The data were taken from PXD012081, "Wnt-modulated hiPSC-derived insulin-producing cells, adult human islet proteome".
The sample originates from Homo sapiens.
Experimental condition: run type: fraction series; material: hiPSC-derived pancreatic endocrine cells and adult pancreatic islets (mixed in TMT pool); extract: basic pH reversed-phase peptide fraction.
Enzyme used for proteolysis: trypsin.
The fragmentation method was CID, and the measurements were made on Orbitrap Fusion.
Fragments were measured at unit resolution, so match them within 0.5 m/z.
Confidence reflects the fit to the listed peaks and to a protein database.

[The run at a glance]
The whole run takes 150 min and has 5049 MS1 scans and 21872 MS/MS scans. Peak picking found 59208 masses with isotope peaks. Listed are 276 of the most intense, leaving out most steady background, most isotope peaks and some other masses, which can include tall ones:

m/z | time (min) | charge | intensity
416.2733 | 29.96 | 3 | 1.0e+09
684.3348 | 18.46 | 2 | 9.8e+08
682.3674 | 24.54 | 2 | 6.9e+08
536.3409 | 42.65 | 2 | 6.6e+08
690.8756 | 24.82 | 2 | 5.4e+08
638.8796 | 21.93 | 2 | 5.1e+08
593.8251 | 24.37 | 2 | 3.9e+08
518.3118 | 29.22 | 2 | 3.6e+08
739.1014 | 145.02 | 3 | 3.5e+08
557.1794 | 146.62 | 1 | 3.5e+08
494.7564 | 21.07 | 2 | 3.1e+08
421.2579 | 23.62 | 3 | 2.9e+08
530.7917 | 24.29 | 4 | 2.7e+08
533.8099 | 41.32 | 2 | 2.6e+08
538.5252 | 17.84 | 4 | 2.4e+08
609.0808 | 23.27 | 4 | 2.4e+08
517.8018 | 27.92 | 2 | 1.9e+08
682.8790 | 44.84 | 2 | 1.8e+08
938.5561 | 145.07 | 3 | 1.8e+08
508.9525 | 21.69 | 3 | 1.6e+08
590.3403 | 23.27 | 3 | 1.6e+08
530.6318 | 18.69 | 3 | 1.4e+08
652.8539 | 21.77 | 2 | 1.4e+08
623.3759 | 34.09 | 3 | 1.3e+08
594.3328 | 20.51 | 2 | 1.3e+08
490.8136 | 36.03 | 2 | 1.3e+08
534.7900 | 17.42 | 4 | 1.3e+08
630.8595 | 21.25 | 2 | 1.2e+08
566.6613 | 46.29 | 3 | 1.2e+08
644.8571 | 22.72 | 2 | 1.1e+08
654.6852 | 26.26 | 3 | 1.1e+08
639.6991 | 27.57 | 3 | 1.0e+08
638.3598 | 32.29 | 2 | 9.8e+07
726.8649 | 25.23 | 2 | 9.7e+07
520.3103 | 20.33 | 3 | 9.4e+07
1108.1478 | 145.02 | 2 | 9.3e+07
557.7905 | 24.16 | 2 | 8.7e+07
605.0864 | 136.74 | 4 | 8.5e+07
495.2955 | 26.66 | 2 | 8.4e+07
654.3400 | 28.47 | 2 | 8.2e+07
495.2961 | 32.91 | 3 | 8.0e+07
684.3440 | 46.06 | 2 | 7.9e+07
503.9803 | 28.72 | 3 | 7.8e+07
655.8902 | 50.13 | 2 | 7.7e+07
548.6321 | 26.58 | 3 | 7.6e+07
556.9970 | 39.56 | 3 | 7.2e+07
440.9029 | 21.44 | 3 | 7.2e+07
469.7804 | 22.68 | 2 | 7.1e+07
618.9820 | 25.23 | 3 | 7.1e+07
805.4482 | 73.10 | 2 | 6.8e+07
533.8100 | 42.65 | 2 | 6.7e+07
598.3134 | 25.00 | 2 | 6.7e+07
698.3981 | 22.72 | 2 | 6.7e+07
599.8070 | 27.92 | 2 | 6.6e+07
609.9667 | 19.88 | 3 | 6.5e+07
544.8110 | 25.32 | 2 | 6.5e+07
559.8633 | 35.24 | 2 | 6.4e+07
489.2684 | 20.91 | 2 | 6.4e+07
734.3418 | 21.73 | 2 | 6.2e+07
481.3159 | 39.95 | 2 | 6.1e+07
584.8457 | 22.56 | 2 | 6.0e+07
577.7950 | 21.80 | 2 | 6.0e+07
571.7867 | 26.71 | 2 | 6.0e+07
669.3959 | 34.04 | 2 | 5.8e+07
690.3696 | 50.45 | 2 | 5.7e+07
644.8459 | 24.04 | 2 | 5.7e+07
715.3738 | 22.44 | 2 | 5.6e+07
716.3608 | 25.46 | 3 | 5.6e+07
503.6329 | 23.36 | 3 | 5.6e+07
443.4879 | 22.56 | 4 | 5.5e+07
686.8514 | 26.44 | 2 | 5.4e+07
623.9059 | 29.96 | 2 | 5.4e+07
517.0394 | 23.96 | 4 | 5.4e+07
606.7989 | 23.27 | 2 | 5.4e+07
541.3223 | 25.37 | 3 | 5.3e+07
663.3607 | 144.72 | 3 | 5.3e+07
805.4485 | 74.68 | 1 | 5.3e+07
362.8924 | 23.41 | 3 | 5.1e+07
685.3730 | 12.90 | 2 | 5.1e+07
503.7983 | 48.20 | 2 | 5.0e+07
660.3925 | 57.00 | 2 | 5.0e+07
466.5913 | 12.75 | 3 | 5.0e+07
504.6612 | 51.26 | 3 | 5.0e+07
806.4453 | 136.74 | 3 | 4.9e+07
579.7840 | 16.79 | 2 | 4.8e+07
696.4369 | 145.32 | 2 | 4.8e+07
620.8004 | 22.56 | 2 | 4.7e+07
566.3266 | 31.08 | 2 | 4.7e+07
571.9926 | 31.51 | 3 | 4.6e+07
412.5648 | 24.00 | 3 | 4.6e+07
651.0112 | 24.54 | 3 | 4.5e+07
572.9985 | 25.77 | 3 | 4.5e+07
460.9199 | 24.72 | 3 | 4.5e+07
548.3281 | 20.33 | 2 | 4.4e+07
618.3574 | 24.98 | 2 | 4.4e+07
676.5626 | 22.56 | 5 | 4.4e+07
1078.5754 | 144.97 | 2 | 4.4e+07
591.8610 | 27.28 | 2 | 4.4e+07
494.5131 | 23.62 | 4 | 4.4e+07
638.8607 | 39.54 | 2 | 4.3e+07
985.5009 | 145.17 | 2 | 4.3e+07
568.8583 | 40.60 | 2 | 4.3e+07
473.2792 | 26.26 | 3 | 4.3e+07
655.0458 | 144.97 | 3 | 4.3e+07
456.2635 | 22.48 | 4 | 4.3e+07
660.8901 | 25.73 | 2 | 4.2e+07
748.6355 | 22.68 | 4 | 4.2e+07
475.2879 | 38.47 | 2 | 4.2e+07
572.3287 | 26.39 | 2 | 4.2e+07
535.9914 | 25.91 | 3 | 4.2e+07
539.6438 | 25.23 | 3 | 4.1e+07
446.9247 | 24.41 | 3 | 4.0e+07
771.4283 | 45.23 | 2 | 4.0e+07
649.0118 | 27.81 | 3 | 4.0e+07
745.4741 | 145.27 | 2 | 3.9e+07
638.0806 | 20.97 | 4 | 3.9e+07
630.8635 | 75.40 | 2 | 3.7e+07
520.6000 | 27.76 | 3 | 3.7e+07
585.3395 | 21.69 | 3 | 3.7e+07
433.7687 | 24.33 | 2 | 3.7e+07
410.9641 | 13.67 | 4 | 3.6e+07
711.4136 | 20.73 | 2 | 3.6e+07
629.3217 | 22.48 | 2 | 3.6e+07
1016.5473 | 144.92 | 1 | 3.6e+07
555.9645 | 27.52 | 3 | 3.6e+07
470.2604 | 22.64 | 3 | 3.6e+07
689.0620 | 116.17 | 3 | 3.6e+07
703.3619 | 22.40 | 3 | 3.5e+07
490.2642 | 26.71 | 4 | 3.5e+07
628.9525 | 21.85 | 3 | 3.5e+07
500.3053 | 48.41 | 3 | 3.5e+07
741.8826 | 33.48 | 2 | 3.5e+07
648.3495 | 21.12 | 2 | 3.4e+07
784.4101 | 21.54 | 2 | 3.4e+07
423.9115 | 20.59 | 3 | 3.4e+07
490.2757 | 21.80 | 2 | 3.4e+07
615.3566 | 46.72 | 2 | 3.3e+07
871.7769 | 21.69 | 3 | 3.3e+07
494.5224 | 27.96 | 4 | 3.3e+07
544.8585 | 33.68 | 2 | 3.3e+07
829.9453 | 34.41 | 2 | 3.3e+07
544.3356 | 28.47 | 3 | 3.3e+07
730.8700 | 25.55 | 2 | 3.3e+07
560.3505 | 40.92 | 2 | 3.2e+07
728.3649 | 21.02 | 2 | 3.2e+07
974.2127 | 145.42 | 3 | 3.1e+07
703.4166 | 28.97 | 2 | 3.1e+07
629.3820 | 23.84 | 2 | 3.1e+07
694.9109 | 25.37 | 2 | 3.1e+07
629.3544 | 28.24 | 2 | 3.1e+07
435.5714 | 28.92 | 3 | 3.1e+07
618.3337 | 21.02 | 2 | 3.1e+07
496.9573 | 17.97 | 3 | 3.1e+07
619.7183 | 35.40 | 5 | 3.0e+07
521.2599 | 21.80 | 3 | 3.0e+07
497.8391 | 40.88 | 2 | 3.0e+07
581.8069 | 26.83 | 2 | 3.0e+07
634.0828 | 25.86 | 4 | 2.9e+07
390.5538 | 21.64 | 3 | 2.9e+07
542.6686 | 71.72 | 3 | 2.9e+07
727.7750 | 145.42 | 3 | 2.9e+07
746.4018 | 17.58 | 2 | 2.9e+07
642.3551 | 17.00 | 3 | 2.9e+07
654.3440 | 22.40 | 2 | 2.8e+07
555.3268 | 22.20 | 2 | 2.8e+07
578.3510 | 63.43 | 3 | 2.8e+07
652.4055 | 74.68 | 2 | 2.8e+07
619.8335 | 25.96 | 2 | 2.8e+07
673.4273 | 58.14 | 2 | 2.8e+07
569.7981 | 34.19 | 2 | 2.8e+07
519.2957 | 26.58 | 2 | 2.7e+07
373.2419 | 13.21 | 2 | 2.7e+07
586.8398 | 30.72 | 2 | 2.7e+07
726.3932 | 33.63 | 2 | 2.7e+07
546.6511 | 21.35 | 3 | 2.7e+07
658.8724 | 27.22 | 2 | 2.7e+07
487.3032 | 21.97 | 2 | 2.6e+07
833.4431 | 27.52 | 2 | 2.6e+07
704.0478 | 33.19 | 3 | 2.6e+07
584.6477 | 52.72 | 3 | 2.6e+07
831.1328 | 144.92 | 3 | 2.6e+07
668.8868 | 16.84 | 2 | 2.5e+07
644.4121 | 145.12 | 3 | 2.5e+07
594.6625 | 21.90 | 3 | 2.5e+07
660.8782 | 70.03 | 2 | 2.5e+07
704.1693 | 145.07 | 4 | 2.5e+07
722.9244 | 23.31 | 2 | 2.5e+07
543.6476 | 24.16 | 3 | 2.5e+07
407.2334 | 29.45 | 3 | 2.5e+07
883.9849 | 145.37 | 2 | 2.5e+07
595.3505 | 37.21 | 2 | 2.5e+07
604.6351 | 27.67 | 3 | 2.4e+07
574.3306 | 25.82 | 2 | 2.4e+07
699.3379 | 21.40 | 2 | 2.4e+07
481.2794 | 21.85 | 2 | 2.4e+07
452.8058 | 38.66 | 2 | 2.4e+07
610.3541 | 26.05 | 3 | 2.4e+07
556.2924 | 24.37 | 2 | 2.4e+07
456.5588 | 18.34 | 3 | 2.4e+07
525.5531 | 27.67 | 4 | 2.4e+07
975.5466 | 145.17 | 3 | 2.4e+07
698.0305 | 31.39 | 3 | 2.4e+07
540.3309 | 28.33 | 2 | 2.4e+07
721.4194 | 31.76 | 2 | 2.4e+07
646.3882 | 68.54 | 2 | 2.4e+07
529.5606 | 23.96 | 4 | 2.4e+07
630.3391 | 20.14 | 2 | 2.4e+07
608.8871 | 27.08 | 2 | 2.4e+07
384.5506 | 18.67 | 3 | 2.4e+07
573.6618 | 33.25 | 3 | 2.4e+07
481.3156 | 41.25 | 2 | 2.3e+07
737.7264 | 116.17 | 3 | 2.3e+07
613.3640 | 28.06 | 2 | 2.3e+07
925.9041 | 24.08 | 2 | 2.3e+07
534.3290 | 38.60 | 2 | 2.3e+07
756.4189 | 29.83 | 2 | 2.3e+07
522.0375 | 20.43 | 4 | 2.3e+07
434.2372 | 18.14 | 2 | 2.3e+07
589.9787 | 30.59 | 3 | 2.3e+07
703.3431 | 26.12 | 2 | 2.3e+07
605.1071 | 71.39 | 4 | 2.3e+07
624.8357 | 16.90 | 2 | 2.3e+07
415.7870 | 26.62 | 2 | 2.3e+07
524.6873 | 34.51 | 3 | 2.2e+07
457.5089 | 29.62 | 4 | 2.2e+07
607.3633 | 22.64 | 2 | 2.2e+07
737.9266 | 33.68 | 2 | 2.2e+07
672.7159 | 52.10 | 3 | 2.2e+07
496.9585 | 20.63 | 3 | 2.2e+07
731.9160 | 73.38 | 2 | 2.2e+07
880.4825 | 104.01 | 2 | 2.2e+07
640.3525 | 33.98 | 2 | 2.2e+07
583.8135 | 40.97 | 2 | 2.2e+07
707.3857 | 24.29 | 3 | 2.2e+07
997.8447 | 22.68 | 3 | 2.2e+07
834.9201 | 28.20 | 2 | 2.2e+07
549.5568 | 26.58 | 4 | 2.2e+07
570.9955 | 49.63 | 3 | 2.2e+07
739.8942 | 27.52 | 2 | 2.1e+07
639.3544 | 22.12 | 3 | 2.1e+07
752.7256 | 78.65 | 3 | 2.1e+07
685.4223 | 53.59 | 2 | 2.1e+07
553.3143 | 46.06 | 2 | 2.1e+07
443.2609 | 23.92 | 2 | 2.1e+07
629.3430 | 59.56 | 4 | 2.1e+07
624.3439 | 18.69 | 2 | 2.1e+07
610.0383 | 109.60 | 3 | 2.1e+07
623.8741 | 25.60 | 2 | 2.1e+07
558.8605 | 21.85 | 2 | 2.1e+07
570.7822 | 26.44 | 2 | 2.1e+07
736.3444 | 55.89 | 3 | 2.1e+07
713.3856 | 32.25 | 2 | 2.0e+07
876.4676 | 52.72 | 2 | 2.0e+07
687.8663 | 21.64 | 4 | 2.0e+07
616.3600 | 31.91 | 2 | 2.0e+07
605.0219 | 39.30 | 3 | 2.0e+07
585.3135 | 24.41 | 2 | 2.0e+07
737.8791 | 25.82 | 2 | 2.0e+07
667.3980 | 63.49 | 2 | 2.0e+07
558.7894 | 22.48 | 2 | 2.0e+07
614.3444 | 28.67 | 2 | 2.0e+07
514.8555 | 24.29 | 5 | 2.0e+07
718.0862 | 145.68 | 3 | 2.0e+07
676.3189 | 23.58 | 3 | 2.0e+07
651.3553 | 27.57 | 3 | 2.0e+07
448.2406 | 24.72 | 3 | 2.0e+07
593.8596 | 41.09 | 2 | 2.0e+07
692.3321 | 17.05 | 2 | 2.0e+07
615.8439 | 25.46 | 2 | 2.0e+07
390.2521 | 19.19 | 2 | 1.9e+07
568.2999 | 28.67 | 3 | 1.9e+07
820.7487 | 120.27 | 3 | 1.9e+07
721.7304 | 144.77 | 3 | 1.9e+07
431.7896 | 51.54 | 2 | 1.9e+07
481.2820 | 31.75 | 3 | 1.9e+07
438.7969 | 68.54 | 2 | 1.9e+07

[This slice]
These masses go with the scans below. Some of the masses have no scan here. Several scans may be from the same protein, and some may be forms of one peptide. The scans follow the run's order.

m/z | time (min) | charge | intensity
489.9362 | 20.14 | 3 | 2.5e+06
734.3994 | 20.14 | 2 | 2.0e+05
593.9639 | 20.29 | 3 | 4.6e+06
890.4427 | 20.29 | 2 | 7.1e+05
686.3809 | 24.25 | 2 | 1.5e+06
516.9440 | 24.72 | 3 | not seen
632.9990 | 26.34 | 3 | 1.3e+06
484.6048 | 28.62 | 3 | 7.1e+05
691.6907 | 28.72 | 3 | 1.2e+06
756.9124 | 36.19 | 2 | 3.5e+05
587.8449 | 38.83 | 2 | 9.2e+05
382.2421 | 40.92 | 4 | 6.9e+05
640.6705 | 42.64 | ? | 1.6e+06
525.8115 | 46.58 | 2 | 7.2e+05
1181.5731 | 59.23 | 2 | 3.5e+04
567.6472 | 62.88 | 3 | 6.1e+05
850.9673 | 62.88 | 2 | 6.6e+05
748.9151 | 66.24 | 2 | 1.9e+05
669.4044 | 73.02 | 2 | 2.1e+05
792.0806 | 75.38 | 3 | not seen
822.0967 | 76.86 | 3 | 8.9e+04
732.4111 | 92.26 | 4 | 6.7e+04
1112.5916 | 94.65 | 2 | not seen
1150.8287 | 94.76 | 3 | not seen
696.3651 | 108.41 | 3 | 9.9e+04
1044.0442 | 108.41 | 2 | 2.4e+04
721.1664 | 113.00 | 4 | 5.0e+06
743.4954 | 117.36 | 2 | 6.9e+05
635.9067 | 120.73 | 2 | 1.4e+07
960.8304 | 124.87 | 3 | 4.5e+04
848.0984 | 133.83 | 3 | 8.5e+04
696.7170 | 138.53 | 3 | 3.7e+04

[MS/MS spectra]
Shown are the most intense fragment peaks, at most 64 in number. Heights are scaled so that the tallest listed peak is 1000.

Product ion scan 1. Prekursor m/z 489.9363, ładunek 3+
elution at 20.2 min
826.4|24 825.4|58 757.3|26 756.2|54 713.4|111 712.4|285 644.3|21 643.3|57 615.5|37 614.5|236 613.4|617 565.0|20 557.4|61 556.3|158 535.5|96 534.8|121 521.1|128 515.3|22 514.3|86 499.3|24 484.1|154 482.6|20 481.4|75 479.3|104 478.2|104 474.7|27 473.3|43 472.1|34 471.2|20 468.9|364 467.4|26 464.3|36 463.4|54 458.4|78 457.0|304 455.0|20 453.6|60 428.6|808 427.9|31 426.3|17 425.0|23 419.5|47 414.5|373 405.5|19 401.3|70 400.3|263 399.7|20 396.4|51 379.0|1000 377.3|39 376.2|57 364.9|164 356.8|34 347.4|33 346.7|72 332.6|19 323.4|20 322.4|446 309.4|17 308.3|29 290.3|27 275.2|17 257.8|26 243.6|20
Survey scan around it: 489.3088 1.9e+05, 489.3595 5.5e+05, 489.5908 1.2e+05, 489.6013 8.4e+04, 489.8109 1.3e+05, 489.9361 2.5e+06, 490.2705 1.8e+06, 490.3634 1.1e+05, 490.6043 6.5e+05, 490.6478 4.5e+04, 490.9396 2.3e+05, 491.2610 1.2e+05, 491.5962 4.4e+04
What it could be:
1. (+229.16)-M(+15.99)HELVGGVPQR [confident]
Interpreted peaks: 400.3 [y3], 499.3 [y4], 556.3 [y5], 613.4 [y6], 712.4 [y7], 356.8 [y7++], 478.2 [y9++], 364.9 [y10+++], 514.3 [b2], 643.3 [b3], 322.4 [b3++], 379.0 [b4++], 428.6 [b5++], 457.0 [b6++], 534.8 [b8++], 468.9 [y9-H2O++], 484.1 [precursor-H2O+++], 401.3 [y3 iso1], 515.3 [b2 iso1], 557.4 [y5 iso1], 614.5 [y6 iso1], 644.3 [b3 iso1], 713.4 [y7 iso1]

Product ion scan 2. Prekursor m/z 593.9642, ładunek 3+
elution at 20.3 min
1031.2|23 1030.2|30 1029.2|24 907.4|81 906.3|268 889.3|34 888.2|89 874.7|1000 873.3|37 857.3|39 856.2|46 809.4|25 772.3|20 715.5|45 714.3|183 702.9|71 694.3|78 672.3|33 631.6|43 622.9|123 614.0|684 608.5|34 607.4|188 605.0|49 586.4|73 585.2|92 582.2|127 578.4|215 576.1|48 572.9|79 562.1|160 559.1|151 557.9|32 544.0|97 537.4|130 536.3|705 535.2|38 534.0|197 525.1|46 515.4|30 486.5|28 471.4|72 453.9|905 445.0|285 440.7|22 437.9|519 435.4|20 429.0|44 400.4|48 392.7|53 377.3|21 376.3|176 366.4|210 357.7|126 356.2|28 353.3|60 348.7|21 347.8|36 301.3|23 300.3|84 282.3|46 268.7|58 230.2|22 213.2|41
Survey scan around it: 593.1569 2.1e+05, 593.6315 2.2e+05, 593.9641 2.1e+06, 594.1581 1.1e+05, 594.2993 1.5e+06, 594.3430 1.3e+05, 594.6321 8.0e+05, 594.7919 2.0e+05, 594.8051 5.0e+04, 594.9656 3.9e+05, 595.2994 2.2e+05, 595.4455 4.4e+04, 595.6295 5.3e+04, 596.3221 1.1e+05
What it could be:
1. (+229.16)-AVADQC(+57.02)PDSAC(+57.02)K(+229.16) [confident]
Interpreted peaks: 376.3 [y1], 536.3 [y2], 607.4 [y3], 694.3 [y4], 809.4 [y5], 906.3 [y6], 453.9 [y6++], 534.0 [y7++], 400.4 [b2], 471.4 [b3], 714.3 [b5], 874.7 [b6], 437.9 [b6++], 544.0 [b8++], 622.9 [b10++], 702.9 [b11++], 578.4 [b9-H2O++], 614.0 [b10-H2O++], 377.3 [y1 iso1], 537.4 [y2 iso1], 608.5 [y3 iso1], 715.5 [b5 iso1], 907.4 [y6 iso1]

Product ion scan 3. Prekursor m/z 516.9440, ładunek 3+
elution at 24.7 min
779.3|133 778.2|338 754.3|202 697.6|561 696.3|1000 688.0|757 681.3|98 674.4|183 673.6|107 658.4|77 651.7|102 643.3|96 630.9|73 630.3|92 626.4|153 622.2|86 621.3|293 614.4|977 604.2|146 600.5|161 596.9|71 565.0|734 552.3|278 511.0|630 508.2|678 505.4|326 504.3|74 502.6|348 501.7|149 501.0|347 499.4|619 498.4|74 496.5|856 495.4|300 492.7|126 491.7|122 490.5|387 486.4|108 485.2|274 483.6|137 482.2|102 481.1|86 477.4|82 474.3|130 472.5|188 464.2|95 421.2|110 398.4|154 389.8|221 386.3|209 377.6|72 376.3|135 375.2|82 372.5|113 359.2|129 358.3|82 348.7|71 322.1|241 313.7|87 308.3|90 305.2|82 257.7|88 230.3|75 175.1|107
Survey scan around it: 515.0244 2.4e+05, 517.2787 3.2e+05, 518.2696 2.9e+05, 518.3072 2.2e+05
What it could be:
1. (+229.16)-QREQPEMVFR [confident]
Interpreted peaks: 175.1 [y1], 322.1 [y2], 421.2 [y3], 552.3 [y4], 681.3 [y5], 778.2 [y6], 389.8 [y6++], 358.3 [b1], 257.7 [b2++], 643.3 [b3], 386.3 [b4++], 499.4 [b6++], 565.0 [b7++], 614.4 [b8++], 688.0 [b9++], 305.2 [y2-NH3], 626.4 [b3-NH3], 511.0 [precursor-H2O+++], 779.3 [y6 iso1]

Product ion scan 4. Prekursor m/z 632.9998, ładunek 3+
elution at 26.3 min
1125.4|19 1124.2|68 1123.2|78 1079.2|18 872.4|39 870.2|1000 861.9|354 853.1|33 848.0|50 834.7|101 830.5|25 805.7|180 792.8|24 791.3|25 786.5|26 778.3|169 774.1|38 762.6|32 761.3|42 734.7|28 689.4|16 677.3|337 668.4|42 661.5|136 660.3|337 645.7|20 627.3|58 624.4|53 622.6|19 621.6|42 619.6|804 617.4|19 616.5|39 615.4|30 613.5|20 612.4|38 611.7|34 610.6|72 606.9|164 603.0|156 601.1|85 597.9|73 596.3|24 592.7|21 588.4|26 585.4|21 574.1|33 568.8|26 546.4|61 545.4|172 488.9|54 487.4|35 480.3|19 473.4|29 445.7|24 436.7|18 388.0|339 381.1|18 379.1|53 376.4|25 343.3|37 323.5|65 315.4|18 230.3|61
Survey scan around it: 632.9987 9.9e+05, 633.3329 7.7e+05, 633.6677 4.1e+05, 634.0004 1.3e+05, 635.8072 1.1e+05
What it could be:
1. (+229.16)-LSDDTC(+57.02)SDEK(+229.16)IR [fairly confident]
Interpreted peaks: 388.0 [y4++], 488.9 [y6++], 568.8 [y7++], 619.6 [y8++], 677.3 [y9++], 778.3 [y11++], 343.3 [b1], 545.4 [b3], 660.3 [b4], 761.3 [b5], 805.7 [b10++], 861.9 [b11++], 546.4 [b3 iso1], 661.5 [b4 iso1]

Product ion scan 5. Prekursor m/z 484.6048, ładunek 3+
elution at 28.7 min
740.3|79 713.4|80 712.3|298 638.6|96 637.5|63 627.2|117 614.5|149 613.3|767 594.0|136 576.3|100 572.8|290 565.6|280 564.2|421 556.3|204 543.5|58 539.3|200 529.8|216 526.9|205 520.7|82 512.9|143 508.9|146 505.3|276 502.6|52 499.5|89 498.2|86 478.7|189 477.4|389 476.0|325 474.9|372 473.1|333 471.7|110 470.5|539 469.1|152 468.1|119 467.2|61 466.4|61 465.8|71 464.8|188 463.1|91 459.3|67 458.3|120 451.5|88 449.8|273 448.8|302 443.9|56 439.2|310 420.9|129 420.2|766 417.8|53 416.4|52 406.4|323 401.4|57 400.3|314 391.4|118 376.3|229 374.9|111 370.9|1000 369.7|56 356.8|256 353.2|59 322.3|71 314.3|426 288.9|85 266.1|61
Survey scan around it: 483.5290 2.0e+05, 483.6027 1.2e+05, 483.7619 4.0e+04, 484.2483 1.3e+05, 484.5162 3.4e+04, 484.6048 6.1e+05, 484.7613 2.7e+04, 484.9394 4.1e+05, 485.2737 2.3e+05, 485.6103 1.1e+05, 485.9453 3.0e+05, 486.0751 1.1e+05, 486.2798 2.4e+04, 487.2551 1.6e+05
Against scan 1, this peptide measures about 15.99 Da lighter. Recurring here: scan 1's y3, y4, y5, y6, y7 and y7++. Shifted by that mass, divided by the ion's charge: scan 1's b2 to 498.2, b3 to 627.2, b3++ to 314.3, b4++ to 370.9, b5++ to 420.2.
What it could be:
1. (+229.16)-MHELVGGVPQR [confident]
Interpreted peaks: 400.3 [y3], 499.5 [y4], 556.3 [y5], 613.3 [y6], 712.3 [y7], 356.8 [y7++], 498.2 [b2], 627.2 [b3], 314.3 [b3++], 740.3 [b4], 370.9 [b4++], 420.2 [b5++], 448.8 [b6++], 477.4 [b7++], 526.9 [b8++], 470.5 [a2], 401.4 [y3 iso1], 614.5 [y6 iso1], 713.4 [y7 iso1]

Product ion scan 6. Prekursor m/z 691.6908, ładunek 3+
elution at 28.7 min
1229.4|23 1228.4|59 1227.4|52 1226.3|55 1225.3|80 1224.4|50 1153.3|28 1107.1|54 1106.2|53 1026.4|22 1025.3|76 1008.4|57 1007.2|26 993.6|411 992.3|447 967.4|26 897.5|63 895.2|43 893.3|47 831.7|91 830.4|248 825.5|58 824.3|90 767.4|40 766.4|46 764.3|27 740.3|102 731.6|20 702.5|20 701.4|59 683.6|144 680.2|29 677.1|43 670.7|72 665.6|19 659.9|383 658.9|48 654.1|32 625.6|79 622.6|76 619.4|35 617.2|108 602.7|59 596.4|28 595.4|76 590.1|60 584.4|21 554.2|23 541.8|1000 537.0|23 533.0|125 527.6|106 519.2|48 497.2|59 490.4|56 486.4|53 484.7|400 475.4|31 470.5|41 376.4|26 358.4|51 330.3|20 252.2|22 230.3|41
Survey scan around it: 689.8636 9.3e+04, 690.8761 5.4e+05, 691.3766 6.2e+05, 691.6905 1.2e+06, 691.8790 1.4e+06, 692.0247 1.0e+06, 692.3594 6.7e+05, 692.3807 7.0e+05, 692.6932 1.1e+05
What it could be:
1. (+229.16)-ATVTVEHNPAGGDYASVR [confident]
Interpreted peaks: 595.4 [y5], 824.3 [y8], 992.3 [y10], 701.4 [b5], 830.4 [b6], 967.4 [b7], 484.7 [b7++], 541.8 [b8++], 740.3 [b13++], 683.6 [b5-H2O], 617.2 [b10-NH3++], 596.4 [y5 iso1], 702.5 [b5 iso1], 825.5 [y8 iso1]

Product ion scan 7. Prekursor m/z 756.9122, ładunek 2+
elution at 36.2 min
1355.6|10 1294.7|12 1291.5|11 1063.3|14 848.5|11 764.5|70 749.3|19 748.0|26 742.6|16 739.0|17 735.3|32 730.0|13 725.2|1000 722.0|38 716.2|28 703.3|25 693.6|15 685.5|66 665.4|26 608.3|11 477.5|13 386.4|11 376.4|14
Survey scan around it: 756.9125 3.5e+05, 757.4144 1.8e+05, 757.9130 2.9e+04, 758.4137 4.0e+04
What it could be:
1. (+229.16)-GVTM(+15.99)DVGMTK(+229.16) [fairly confident]
Interpreted peaks: 376.4 [y1], 665.4 [y4], 764.5 [y5], 848.5 [b6], 748.0 [precursor-H2O++]

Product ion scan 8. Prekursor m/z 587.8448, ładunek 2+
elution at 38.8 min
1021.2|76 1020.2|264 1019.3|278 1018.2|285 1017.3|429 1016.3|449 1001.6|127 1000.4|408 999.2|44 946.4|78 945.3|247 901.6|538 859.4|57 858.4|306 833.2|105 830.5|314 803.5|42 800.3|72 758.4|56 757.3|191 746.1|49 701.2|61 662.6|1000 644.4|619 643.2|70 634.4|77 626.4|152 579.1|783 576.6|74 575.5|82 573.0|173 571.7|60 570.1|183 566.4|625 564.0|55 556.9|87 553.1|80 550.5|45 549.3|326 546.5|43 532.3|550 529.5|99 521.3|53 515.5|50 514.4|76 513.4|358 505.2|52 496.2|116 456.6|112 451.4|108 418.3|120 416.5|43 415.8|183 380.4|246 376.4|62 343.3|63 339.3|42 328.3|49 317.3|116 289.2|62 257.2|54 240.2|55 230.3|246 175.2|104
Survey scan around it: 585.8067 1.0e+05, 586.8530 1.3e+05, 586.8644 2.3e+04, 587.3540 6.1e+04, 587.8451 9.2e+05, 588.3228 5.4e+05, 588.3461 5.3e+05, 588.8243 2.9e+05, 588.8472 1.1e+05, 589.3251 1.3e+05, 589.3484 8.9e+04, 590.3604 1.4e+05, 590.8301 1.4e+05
What it could be:
1. (+229.16)-STMLPAAVR [confident]
Interpreted peaks: 175.2 [y1], 513.4 [y5], 626.4 [y6], 757.3 [y7], 858.4 [y8], 317.3 [b1], 418.3 [b2], 549.3 [b3], 662.6 [b4], 830.5 [b6], 901.6 [b7], 1000.4 [b8], 328.3 [y3-NH3], 496.2 [y5-NH3], 644.4 [b4-H2O], 289.2 [a1], 521.3 [a3], 634.4 [a4], 579.1 [precursor-H2O++], 514.4 [y5 iso1], 550.5 [b3 iso1], 758.4 [y7 iso1], 859.4 [y8 iso1]

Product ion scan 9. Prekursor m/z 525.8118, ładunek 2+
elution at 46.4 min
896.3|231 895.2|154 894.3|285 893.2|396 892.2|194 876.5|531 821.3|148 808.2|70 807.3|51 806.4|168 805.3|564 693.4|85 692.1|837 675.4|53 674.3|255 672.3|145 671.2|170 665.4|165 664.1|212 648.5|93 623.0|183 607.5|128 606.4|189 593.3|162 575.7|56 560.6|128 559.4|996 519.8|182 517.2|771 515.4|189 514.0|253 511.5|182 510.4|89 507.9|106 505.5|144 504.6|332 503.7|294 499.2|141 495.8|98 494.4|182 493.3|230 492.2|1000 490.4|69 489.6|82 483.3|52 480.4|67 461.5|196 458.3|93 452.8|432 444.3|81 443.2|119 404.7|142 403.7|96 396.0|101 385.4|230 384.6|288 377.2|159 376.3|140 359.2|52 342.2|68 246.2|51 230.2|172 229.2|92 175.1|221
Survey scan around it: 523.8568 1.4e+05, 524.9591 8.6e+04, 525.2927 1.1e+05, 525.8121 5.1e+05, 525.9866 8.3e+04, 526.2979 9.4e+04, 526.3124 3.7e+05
What it could be:
1. (+229.16)-FDTVIAR [confident]
Interpreted peaks: 175.1 [y1], 246.2 [y2], 359.2 [y3], 458.3 [y4], 559.4 [y5], 377.2 [b1], 492.2 [b2], 593.3 [b3], 805.3 [b5], 876.5 [b6], 229.2 [y2-NH3], 342.2 [y3-NH3], 674.3 [y6 or b4-H2O], 517.2 [precursor-H2O++], 493.3 [b2 iso1], 560.6 [y5 iso1], 806.4 [b5 iso1]

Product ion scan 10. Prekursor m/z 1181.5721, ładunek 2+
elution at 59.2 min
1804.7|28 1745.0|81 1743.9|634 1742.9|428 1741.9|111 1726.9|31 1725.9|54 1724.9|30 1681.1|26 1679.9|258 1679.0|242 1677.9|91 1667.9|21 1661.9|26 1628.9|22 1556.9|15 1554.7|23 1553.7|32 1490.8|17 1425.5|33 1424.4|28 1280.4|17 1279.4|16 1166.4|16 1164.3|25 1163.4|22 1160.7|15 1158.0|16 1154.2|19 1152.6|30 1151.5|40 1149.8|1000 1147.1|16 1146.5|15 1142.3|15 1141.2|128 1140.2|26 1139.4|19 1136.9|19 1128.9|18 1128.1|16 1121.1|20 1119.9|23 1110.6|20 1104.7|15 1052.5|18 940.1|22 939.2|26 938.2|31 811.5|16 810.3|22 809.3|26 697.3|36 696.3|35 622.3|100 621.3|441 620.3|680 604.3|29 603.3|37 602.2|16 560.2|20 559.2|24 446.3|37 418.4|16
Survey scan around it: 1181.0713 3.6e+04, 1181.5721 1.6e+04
What it could be:
1. (+229.16)-SELHIENLN(+0.98)M(+15.99)EADPGQYR [tentative]
2. (+229.16)-SELHIEN(+0.98)LNM(+15.99)EADPGQYR [doubtful]
3. (+229.16)-SELHIENLNM(+15.99)EADPGQYR selected as M+1 [doubtful]
The 1 Da shift has two readings: isotope or deamidation.
Interpreted peaks (top candidate): 620.3 [y5], 1424.4 [y12], 1553.7 [y13], 446.3 [b2], 559.2 [b3], 696.3 [b4], 809.3 [b5], 1742.9 [b13], 603.3 [y5-NH3], 1724.9 [b13-H2O], 1725.9 [b13-NH3], 1554.7 [y13 iso1], 1726.9 [b13-NH3 iso1]

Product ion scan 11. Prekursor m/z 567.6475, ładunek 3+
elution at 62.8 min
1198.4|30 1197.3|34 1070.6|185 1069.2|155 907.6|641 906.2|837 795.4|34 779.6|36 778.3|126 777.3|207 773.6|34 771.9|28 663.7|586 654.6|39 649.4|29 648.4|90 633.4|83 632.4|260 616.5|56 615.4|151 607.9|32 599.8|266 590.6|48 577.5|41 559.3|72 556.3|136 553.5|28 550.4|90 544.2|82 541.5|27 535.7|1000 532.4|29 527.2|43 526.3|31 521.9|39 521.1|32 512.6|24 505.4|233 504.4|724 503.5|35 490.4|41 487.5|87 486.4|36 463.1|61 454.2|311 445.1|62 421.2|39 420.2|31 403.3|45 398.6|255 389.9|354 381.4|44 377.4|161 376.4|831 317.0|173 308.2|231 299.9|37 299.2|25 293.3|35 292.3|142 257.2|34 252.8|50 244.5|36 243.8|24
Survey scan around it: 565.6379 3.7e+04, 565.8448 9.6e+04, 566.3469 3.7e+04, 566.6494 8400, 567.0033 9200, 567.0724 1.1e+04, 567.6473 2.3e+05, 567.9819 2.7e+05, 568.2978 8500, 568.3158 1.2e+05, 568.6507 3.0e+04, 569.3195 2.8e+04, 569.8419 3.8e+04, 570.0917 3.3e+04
What it could be:
1. (+229.16)-FLSAEEYQQK(+229.16) [confident]
Interpreted peaks: 376.4 [y1], 504.4 [y2], 252.8 [y2++], 632.4 [y3], 317.0 [y3++], 795.4 [y4], 398.6 [y4++], 490.4 [b2], 577.5 [b3], 648.4 [b4], 777.3 [b5], 906.2 [b6], 454.2 [b6++], 535.7 [b7++], 599.8 [b8++], 663.7 [b9++], 486.4 [y2-H2O], 615.4 [y3-NH3], 559.3 [b3-H2O], 526.3 [b7-H2O++], 505.4 [y2 iso1], 616.5 [y3-NH3 iso1], 633.4 [y3 iso1], 649.4 [b4 iso1], 778.3 [b5 iso1]

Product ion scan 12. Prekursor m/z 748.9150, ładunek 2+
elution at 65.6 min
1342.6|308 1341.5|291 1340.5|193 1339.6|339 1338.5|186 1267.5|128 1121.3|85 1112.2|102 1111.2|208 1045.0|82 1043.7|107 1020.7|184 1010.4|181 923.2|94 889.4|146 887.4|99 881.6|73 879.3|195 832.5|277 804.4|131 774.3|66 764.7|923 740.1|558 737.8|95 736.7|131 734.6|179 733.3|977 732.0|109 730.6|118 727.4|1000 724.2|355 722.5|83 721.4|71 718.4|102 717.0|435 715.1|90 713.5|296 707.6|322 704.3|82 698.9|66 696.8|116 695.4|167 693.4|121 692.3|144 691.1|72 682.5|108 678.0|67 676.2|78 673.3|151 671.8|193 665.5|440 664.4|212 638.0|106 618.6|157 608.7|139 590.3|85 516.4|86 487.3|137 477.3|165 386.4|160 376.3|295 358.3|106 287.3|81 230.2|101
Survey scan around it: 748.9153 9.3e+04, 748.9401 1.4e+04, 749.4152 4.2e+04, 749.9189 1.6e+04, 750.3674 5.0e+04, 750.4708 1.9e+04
Relative to scan 7, this peptide measures about 15.99 Da lighter. The peaks in common include scan 7's y1, y4 and y5. Shifted by that mass: that scan's b6 to 832.5.
What it could be:
1. (+229.16)-GVTMDVGMTK(+229.16) [confident]
Interpreted peaks: 376.3 [y1], 477.3 [y2], 665.5 [y4], 764.7 [y5], 879.3 [y6], 1010.4 [y7], 287.3 [b1], 386.4 [b2], 487.3 [b3], 733.3 [b5], 832.5 [b6], 889.4 [b7], 1020.7 [b8], 358.3 [a2 or y1-H2O], 590.3 [a4 or y3-H2O], 740.1 [precursor-H2O++]

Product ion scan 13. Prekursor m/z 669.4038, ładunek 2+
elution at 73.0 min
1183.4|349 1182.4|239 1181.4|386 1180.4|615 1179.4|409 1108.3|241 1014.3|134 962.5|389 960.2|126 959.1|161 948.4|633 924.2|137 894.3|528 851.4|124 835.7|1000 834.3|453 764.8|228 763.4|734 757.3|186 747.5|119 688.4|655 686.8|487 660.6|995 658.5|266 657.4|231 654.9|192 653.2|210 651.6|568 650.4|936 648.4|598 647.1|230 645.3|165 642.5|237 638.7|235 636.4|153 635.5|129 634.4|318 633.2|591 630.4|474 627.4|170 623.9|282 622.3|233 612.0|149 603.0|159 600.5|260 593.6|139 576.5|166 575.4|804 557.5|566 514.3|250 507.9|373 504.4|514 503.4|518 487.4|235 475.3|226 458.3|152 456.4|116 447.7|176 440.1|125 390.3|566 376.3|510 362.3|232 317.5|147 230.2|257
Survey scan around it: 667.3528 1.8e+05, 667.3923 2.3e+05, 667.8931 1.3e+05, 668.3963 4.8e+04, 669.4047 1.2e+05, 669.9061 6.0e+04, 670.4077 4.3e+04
What it could be:
1. (+229.16)-C(+57.02)LFIAQK(+229.16) [confident]
Interpreted peaks: 376.3 [y1], 575.4 [y3], 688.4 [y4], 835.7 [y5], 948.4 [y6], 390.3 [b1], 503.4 [b2], 650.4 [b3], 763.4 [b4], 962.5 [b6], 487.4 [y2-NH3], 557.5 [y3-H2O], 362.3 [a1], 475.3 [a2], 622.3 [a3], 660.6 [precursor-H2O++], 576.5 [y3 iso1]

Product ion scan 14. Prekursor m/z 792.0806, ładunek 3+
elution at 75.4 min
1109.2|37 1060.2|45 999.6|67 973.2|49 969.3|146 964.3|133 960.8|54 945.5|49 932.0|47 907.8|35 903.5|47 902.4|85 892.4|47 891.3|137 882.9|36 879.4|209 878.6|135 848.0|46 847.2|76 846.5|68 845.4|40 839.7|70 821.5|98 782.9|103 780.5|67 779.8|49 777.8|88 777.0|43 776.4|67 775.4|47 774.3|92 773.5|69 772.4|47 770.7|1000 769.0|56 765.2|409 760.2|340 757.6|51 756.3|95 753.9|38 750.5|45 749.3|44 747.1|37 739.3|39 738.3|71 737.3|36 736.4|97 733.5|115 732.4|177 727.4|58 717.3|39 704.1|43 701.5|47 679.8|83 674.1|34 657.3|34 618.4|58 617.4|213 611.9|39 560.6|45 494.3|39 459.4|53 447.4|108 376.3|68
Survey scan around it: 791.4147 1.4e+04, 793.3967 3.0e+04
What it could be:
1. (+229.16)-RDM(+15.99)YTIC(+57.02)QSAGLDGLAK(+229.16) selected as M+1 [fairly confident]
Interpreted peaks: 376.3 [y1], 447.4 [y2], 617.4 [y4], 732.4 [y5], 845.4 [y6], 902.4 [y7], 657.3 [b8++], 736.4 [b10++], 765.2 [b11++], 821.5 [b12++], 879.4 [b13++], 964.3 [b15++], 999.6 [b16++], 756.3 [b11-NH3++ or b11-H2O++], 618.4 [y4 iso1], 903.5 [y7 iso1]

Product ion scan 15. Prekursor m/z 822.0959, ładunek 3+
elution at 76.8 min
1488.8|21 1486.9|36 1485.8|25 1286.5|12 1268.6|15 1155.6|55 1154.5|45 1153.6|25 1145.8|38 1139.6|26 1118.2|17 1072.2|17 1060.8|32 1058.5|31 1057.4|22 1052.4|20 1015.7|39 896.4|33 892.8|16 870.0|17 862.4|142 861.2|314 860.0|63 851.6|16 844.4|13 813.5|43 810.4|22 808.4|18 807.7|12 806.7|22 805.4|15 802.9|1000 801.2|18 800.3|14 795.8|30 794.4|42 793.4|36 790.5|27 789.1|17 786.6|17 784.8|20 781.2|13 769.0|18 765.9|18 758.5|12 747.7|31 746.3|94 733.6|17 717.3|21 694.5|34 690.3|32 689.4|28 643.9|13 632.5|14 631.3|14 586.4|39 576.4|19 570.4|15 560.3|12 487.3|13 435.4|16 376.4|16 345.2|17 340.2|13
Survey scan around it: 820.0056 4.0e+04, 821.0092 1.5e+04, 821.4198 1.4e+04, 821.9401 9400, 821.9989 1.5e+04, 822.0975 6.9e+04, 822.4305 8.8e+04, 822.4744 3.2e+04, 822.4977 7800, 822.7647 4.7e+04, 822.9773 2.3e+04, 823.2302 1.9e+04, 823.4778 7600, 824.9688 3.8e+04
What it could be:
1. (+229.16)-DSQADDPENIK(+229.16)TQELFR [confident]
Interpreted peaks: 793.4 [y6], 689.4 [y9++], 802.9 [y11++], 860.0 [y12++], 1060.8 [y16++], 746.3 [b5], 861.2 [b6], 1015.7 [b14++], 1145.8 [b16++], 1488.8 [y10-H2O]

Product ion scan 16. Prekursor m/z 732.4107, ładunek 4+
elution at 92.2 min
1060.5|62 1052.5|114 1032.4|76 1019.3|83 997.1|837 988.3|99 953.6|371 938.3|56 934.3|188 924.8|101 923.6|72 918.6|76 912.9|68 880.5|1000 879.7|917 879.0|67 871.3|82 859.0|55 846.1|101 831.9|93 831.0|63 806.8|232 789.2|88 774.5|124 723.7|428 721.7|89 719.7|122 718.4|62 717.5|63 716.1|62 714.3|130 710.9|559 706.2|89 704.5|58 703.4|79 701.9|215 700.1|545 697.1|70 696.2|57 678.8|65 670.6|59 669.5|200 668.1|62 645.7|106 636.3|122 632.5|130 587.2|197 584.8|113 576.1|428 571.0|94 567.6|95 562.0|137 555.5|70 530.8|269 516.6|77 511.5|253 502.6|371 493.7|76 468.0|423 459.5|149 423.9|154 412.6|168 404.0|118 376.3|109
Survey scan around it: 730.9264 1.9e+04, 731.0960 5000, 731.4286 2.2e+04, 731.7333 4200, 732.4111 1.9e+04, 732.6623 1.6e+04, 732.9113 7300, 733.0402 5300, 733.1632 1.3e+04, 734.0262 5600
What it could be:
1. (+229.16)-ILVNHQSFPNEENDVDK(+229.16)IK(+229.16) [confident]
Interpreted peaks: 376.3 [y1], 423.9 [y3++], 645.7 [y7++], 774.5 [y9++], 831.9 [y10++], 587.2 [y11+++], 953.6 [y12++], 636.3 [y12+++], 997.1 [y13++], 555.5 [b3], 669.5 [b4], 404.0 [b5++], 468.0 [b6++], 511.5 [b7++], 934.3 [b14++], 670.6 [b4 iso1]

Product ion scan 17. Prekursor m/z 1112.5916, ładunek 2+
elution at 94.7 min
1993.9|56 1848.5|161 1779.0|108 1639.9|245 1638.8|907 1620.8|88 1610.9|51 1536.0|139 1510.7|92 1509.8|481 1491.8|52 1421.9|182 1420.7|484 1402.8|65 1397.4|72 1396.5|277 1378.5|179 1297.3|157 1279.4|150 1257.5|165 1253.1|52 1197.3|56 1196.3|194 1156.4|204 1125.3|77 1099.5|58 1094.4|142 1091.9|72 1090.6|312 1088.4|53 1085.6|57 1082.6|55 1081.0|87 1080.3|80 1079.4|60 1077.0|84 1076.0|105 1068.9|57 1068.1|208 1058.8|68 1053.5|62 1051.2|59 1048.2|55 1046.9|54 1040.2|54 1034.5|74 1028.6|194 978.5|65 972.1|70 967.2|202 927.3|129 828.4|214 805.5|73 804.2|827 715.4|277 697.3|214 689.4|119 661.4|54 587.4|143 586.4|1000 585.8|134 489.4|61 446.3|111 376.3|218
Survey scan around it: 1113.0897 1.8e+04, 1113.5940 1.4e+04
What it could be:
1. (+229.16)-SEGGEDYTGATVIEPLK(+229.16) [confident]
Interpreted peaks: 376.3 [y1], 489.4 [y2], 586.4 [y3], 715.4 [y4], 828.4 [y5], 927.3 [y6], 1028.6 [y7], 1099.5 [y8], 1156.4 [y9], 1257.5 [y10], 1420.7 [y11], 1536.0 [y12], 1779.0 [y15], 446.3 [b2], 689.4 [b5], 804.2 [b6], 967.2 [b7], 1125.3 [b9], 1196.3 [b10], 1297.3 [b11], 1396.5 [b12], 1509.8 [b13], 1638.8 [b14], 697.3 [y4-H2O], 1082.6 [y8-NH3], 1402.8 [y11-H2O], 1279.4 [b11-H2O], 1378.5 [b12-H2O], 1491.8 [b13-H2O], 587.4 [y3 iso1], 1197.3 [b10 iso1], 1397.4 [b12 iso1], 1421.9 [y11 iso1], 1510.7 [b13 iso1], 1639.9 [b14 iso1]

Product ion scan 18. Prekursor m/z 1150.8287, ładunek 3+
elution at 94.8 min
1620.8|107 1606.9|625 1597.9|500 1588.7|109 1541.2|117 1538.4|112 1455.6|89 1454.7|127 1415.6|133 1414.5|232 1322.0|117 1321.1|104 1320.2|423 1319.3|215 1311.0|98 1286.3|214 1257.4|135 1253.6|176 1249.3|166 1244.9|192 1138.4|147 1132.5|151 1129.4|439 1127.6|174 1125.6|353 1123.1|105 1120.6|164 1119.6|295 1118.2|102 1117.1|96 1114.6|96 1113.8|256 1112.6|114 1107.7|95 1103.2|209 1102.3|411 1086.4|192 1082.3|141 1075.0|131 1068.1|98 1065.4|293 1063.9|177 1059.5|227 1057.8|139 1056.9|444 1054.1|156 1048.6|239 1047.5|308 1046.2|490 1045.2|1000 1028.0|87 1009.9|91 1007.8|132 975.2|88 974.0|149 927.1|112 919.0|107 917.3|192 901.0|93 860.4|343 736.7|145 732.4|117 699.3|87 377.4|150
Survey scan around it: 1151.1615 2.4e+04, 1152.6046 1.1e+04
What it could be:
1. (+229.16)-FPSGNQGGAGPSQGSGGGTGGSVYTEDN(+0.98)DDDLYG [doubtful]
2. (+229.16)-FPSGNQGGAGPSQ(+0.98)GSGGGTGGSVYTEDNDDDLYG [doubtful]
Too few site-determining ions to place the modification firmly.
Interpreted peaks (top candidate): 927.1 [y8], 1320.2 [y11], 732.4 [b5], 860.4 [b6], 917.3 [b7], 1045.2 [b9], 1102.3 [b10], 1286.3 [b12], 1414.5 [b13], 1606.9 [b32++], 1056.9 [b23-H2O++], 1138.4 [b24-H2O++], 1253.6 [b26-H2O++], 1311.0 [b27-H2O++], 1046.2 [b9 iso1], 1103.2 [b10 iso1], 1321.1 [y11 iso1], 1415.6 [b13 iso1]

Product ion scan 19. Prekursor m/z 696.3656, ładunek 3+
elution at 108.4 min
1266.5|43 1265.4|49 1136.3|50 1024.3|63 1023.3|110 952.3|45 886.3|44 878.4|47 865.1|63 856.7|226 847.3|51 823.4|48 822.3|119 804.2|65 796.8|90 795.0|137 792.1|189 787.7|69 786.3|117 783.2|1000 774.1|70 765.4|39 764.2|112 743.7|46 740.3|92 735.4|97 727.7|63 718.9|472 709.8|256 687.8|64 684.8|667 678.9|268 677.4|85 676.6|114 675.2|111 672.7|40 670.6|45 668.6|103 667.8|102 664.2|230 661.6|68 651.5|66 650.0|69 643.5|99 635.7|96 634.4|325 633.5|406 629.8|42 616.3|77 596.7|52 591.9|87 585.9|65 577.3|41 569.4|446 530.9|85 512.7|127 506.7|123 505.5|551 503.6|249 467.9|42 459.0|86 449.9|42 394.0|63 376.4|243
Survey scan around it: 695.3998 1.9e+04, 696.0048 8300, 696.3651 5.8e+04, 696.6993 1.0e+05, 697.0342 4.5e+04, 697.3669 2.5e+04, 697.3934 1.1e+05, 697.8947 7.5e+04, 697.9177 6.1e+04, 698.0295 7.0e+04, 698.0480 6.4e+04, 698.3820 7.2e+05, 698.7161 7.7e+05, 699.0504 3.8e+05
What it could be:
1. (+229.16)-EEYITSALESTEEK(+229.16) [confident]
Interpreted peaks: 376.4 [y1], 505.5 [y2], 735.4 [y4], 822.3 [y5], 718.9 [y11++], 865.1 [y13++], 952.3 [b6], 512.7 [b7++], 1265.4 [b9], 633.5 [b9++], 676.6 [b10++], 616.3 [y3-H2O], 709.8 [y11-H2O++], 667.8 [b10-H2O++], 783.2 [b12-H2O++], 856.7 [b13++ or y13-NH3++], 506.7 [y2 iso1], 823.4 [y5 iso1], 1266.5 [b9 iso1]

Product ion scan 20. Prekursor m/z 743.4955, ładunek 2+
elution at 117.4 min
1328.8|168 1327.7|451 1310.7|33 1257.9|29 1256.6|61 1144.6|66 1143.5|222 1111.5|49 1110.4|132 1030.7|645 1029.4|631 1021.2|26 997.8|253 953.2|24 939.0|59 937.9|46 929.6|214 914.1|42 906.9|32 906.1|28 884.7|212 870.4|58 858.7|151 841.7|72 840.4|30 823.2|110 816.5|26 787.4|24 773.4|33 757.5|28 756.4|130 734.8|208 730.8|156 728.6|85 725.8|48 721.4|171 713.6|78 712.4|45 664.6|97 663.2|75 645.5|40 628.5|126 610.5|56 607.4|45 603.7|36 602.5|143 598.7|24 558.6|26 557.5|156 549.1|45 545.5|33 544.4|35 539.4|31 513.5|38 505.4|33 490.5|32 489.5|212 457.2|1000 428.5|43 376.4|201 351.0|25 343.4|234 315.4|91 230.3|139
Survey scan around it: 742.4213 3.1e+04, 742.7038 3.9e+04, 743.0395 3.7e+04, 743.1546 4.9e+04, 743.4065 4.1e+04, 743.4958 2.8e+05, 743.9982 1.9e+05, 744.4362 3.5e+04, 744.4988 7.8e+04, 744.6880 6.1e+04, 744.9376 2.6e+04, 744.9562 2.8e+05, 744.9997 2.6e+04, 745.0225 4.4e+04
What it could be:
1. (+229.16)-LITAQQILK(+229.16) [confident]
Interpreted peaks: 376.4 [y1], 489.5 [y2], 602.5 [y3], 730.8 [y4], 858.7 [y5], 929.6 [y6], 1030.7 [y7], 343.4 [b1], 557.5 [b3], 628.5 [b4], 884.7 [b6], 997.8 [b7], 713.6 [y4-NH3], 841.7 [y5-NH3], 539.4 [b3-H2O], 610.5 [b4-H2O], 315.4 [a1], 428.5 [a2], 728.6 [a5], 734.8 [precursor-H2O++], 490.5 [y2 iso1], 558.6 [b3 iso1], 603.7 [y3 iso1]

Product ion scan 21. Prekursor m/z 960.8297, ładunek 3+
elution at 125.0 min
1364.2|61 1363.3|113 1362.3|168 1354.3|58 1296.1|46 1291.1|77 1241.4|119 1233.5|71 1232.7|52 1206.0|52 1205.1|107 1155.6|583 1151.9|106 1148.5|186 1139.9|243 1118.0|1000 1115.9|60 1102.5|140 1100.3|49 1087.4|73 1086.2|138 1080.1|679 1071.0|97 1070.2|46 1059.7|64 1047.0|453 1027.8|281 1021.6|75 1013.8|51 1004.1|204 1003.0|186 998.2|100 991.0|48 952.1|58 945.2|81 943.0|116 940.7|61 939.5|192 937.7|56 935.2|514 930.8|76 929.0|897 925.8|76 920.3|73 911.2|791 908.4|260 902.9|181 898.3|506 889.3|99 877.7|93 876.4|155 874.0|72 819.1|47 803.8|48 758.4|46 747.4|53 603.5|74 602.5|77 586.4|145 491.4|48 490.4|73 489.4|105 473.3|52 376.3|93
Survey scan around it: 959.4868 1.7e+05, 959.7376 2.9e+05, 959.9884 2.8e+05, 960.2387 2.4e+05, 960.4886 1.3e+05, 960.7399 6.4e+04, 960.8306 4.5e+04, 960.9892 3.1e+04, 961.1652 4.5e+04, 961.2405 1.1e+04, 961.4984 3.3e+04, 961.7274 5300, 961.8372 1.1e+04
What it could be:
1. (+229.16)-AVADQC(+57.02)PDSAC(+57.02)K(+229.16)QDLLAYLQR [confident]
Interpreted peaks: 876.4 [y7], 819.1 [y11++], 898.3 [y13++], 1004.1 [y15++], 1148.5 [y17++], 1241.4 [y19++], 586.4 [b4], 1086.2 [b8], 945.2 [b13++], 1003.0 [b14++], 1059.7 [b15++], 1115.9 [b16++], 1151.9 [b17++], 1102.5 [y9-NH3]

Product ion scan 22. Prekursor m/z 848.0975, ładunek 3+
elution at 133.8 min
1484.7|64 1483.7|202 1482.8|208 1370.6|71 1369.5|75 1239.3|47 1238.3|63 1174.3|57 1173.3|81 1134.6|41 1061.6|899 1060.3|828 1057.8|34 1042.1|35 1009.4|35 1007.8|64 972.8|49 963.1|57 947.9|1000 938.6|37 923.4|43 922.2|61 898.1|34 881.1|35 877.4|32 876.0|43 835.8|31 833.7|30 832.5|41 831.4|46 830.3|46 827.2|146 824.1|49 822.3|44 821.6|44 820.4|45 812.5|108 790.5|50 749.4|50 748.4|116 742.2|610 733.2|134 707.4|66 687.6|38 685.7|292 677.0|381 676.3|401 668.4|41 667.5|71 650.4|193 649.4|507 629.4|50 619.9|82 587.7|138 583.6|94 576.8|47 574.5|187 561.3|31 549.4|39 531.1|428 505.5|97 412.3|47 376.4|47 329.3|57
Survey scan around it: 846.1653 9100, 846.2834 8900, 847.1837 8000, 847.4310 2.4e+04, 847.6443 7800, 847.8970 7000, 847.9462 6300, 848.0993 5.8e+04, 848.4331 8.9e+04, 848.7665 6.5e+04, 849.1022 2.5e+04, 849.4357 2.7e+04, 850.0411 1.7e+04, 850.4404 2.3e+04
What it could be:
1. (+229.16)-VGYGTSQSC(+57.02)SLLPSQVPFETR [confident]
Interpreted peaks: 649.4 [y5], 748.4 [y6], 1060.3 [y9], 1173.3 [y10], 587.7 [y10++], 687.6 [y12++], 329.3 [b1], 549.4 [b3], 707.4 [b5], 922.2 [b7], 1009.4 [b8], 505.5 [b8++], 1369.5 [b11], 685.7 [b11++], 1482.8 [b12], 742.2 [b12++], 790.5 [b13++], 898.1 [b15++], 947.9 [b16++], 619.9 [b10-H2O++], 676.3 [b11-H2O++], 938.6 [b16-H2O++], 531.1 [y9++ or b3-H2O], 733.2 [b12-H2O++ or b12-NH3++], 650.4 [y5 iso1], 749.4 [y6 iso1], 923.4 [b7 iso1], 1174.3 [y10 iso1], 1370.6 [b11 iso1], 1483.7 [b12 iso1]

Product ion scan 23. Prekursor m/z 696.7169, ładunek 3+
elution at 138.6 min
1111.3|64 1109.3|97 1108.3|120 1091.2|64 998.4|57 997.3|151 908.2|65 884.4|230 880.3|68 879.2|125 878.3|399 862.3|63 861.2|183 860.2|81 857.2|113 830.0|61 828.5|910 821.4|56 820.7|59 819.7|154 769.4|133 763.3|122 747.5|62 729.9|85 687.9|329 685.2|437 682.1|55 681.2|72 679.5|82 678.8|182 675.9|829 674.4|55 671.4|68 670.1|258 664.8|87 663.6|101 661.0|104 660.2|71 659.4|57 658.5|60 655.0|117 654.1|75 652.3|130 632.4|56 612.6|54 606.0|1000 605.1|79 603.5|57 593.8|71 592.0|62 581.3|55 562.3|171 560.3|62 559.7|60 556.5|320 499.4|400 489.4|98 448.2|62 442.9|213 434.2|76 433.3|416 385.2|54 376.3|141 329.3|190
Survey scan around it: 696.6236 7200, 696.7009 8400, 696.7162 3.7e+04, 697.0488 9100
What it could be:
1. (+229.16)-VPPFVDLNVN(+0.98)SNEGK(+229.16) [confident]
Interpreted peaks: 376.3 [y1], 433.3 [y2], 562.3 [y3], 763.3 [y5], 878.3 [y6], 489.4 [y7++], 660.2 [y10++], 329.3 [b1], 670.1 [b4], 769.4 [b5], 884.4 [b6], 442.9 [b6++], 997.3 [b7], 499.4 [b7++], 556.5 [b8++], 606.0 [b9++], 663.6 [b10++], 828.5 [b13++], 857.2 [b14++], 861.2 [y6-NH3], 652.3 [b4-H2O], 434.2 [y2 iso1], 862.3 [y6-NH3 iso1], 879.2 [y6 iso1], 998.4 [b7 iso1]

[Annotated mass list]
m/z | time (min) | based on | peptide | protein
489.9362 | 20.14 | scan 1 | (+229.16)-M(+15.99)HELVGGVPQR | FAM151A
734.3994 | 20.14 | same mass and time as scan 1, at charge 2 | (+229.16)-M(+15.99)HELVGGVPQR | FAM151A
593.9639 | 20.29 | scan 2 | (+229.16)-AVADQC(+57.02)PDSAC(+57.02)K(+229.16) | CTNNA2
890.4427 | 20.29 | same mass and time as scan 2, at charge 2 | (+229.16)-AVADQC(+57.02)PDSAC(+57.02)K(+229.16) | CTNNA2
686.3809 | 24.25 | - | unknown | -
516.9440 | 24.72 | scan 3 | (+229.16)-QREQPEMVFR | SEC24D
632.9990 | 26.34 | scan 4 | (+229.16)-LSDDTC(+57.02)SDEK(+229.16)IR | VCP
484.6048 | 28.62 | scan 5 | (+229.16)-MHELVGGVPQR | FAM151A
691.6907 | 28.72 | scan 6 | (+229.16)-ATVTVEHNPAGGDYASVR | FAM151A
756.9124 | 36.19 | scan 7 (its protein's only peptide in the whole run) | (+229.16)-GVTM(+15.99)DVGMTK(+229.16) | HBS1L (rests on one peptide)
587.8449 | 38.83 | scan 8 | (+229.16)-STMLPAAVR | SEC24D
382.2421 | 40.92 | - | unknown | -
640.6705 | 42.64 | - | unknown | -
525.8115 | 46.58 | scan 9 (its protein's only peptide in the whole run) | (+229.16)-FDTVIAR | PDE4DIP (or a close relative) (rests on one peptide)
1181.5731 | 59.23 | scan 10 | (+229.16)-SELHIENLN(+0.98)M(+15.99)EADPGQYR (uncertain) | BSG, if the peptide is right
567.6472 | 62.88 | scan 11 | (+229.16)-FLSAEEYQQK(+229.16) | SCYL1
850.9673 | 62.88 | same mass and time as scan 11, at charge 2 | (+229.16)-FLSAEEYQQK(+229.16) | SCYL1
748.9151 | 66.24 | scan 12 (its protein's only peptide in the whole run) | (+229.16)-GVTMDVGMTK(+229.16) | HBS1L (rests on one peptide)
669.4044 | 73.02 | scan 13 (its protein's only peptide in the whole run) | (+229.16)-C(+57.02)LFIAQK(+229.16) | PARP14 (rests on one peptide)
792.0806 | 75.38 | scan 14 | (+229.16)-RDM(+15.99)YTIC(+57.02)QSAGLDGLAK(+229.16) selected as M+1 | SUPT6H
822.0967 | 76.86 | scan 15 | (+229.16)-DSQADDPENIK(+229.16)TQELFR | EIF4G3
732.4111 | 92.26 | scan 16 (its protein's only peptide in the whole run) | (+229.16)-ILVNHQSFPNEENDVDK(+229.16)IK(+229.16) | RAB32 (rests on one peptide)
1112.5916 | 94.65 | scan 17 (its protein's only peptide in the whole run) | (+229.16)-SEGGEDYTGATVIEPLK(+229.16) | POLD1 (rests on one peptide)
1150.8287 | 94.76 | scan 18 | (+229.16)-FPSGNQGGAGPSQGSGGGTGGSVYTEDN(+0.98)DDDLYG (only a guess) | VCP, if the peptide is right
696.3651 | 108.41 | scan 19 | (+229.16)-EEYITSALESTEEK(+229.16) | KIF11
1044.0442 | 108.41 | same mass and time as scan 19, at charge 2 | (+229.16)-EEYITSALESTEEK(+229.16) | KIF11
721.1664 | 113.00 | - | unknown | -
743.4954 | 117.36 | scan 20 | (+229.16)-LITAQQILK(+229.16) | SERPINI2
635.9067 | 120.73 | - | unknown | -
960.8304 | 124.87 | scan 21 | (+229.16)-AVADQC(+57.02)PDSAC(+57.02)K(+229.16)QDLLAYLQR | CTNNA2
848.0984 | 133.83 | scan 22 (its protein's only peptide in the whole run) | (+229.16)-VGYGTSQSC(+57.02)SLLPSQVPFETR | MTMR3 (rests on one peptide)
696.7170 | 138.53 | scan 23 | (+229.16)-VPPFVDLNVN(+0.98)SNEGK(+229.16) | DDX18

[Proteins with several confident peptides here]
- Scans 1, 5 and 6: 2 peptides of Protein FAM151A (FAM151A, Q8WW52). These scans cover residues 231-241 and 535-552 of its 585 residues.
- Scans 2 and 21: 2 peptides of Catenin alpha-2 (CTNNA2, P26232). These scans cover residues 761-781 of its 953 residues.
- Scans 3 and 8: 2 peptides of Protein transport protein Sec24D (SEC24D, O94855). These scans cover residues 899-907 and 992-1001 of its 1032 residues.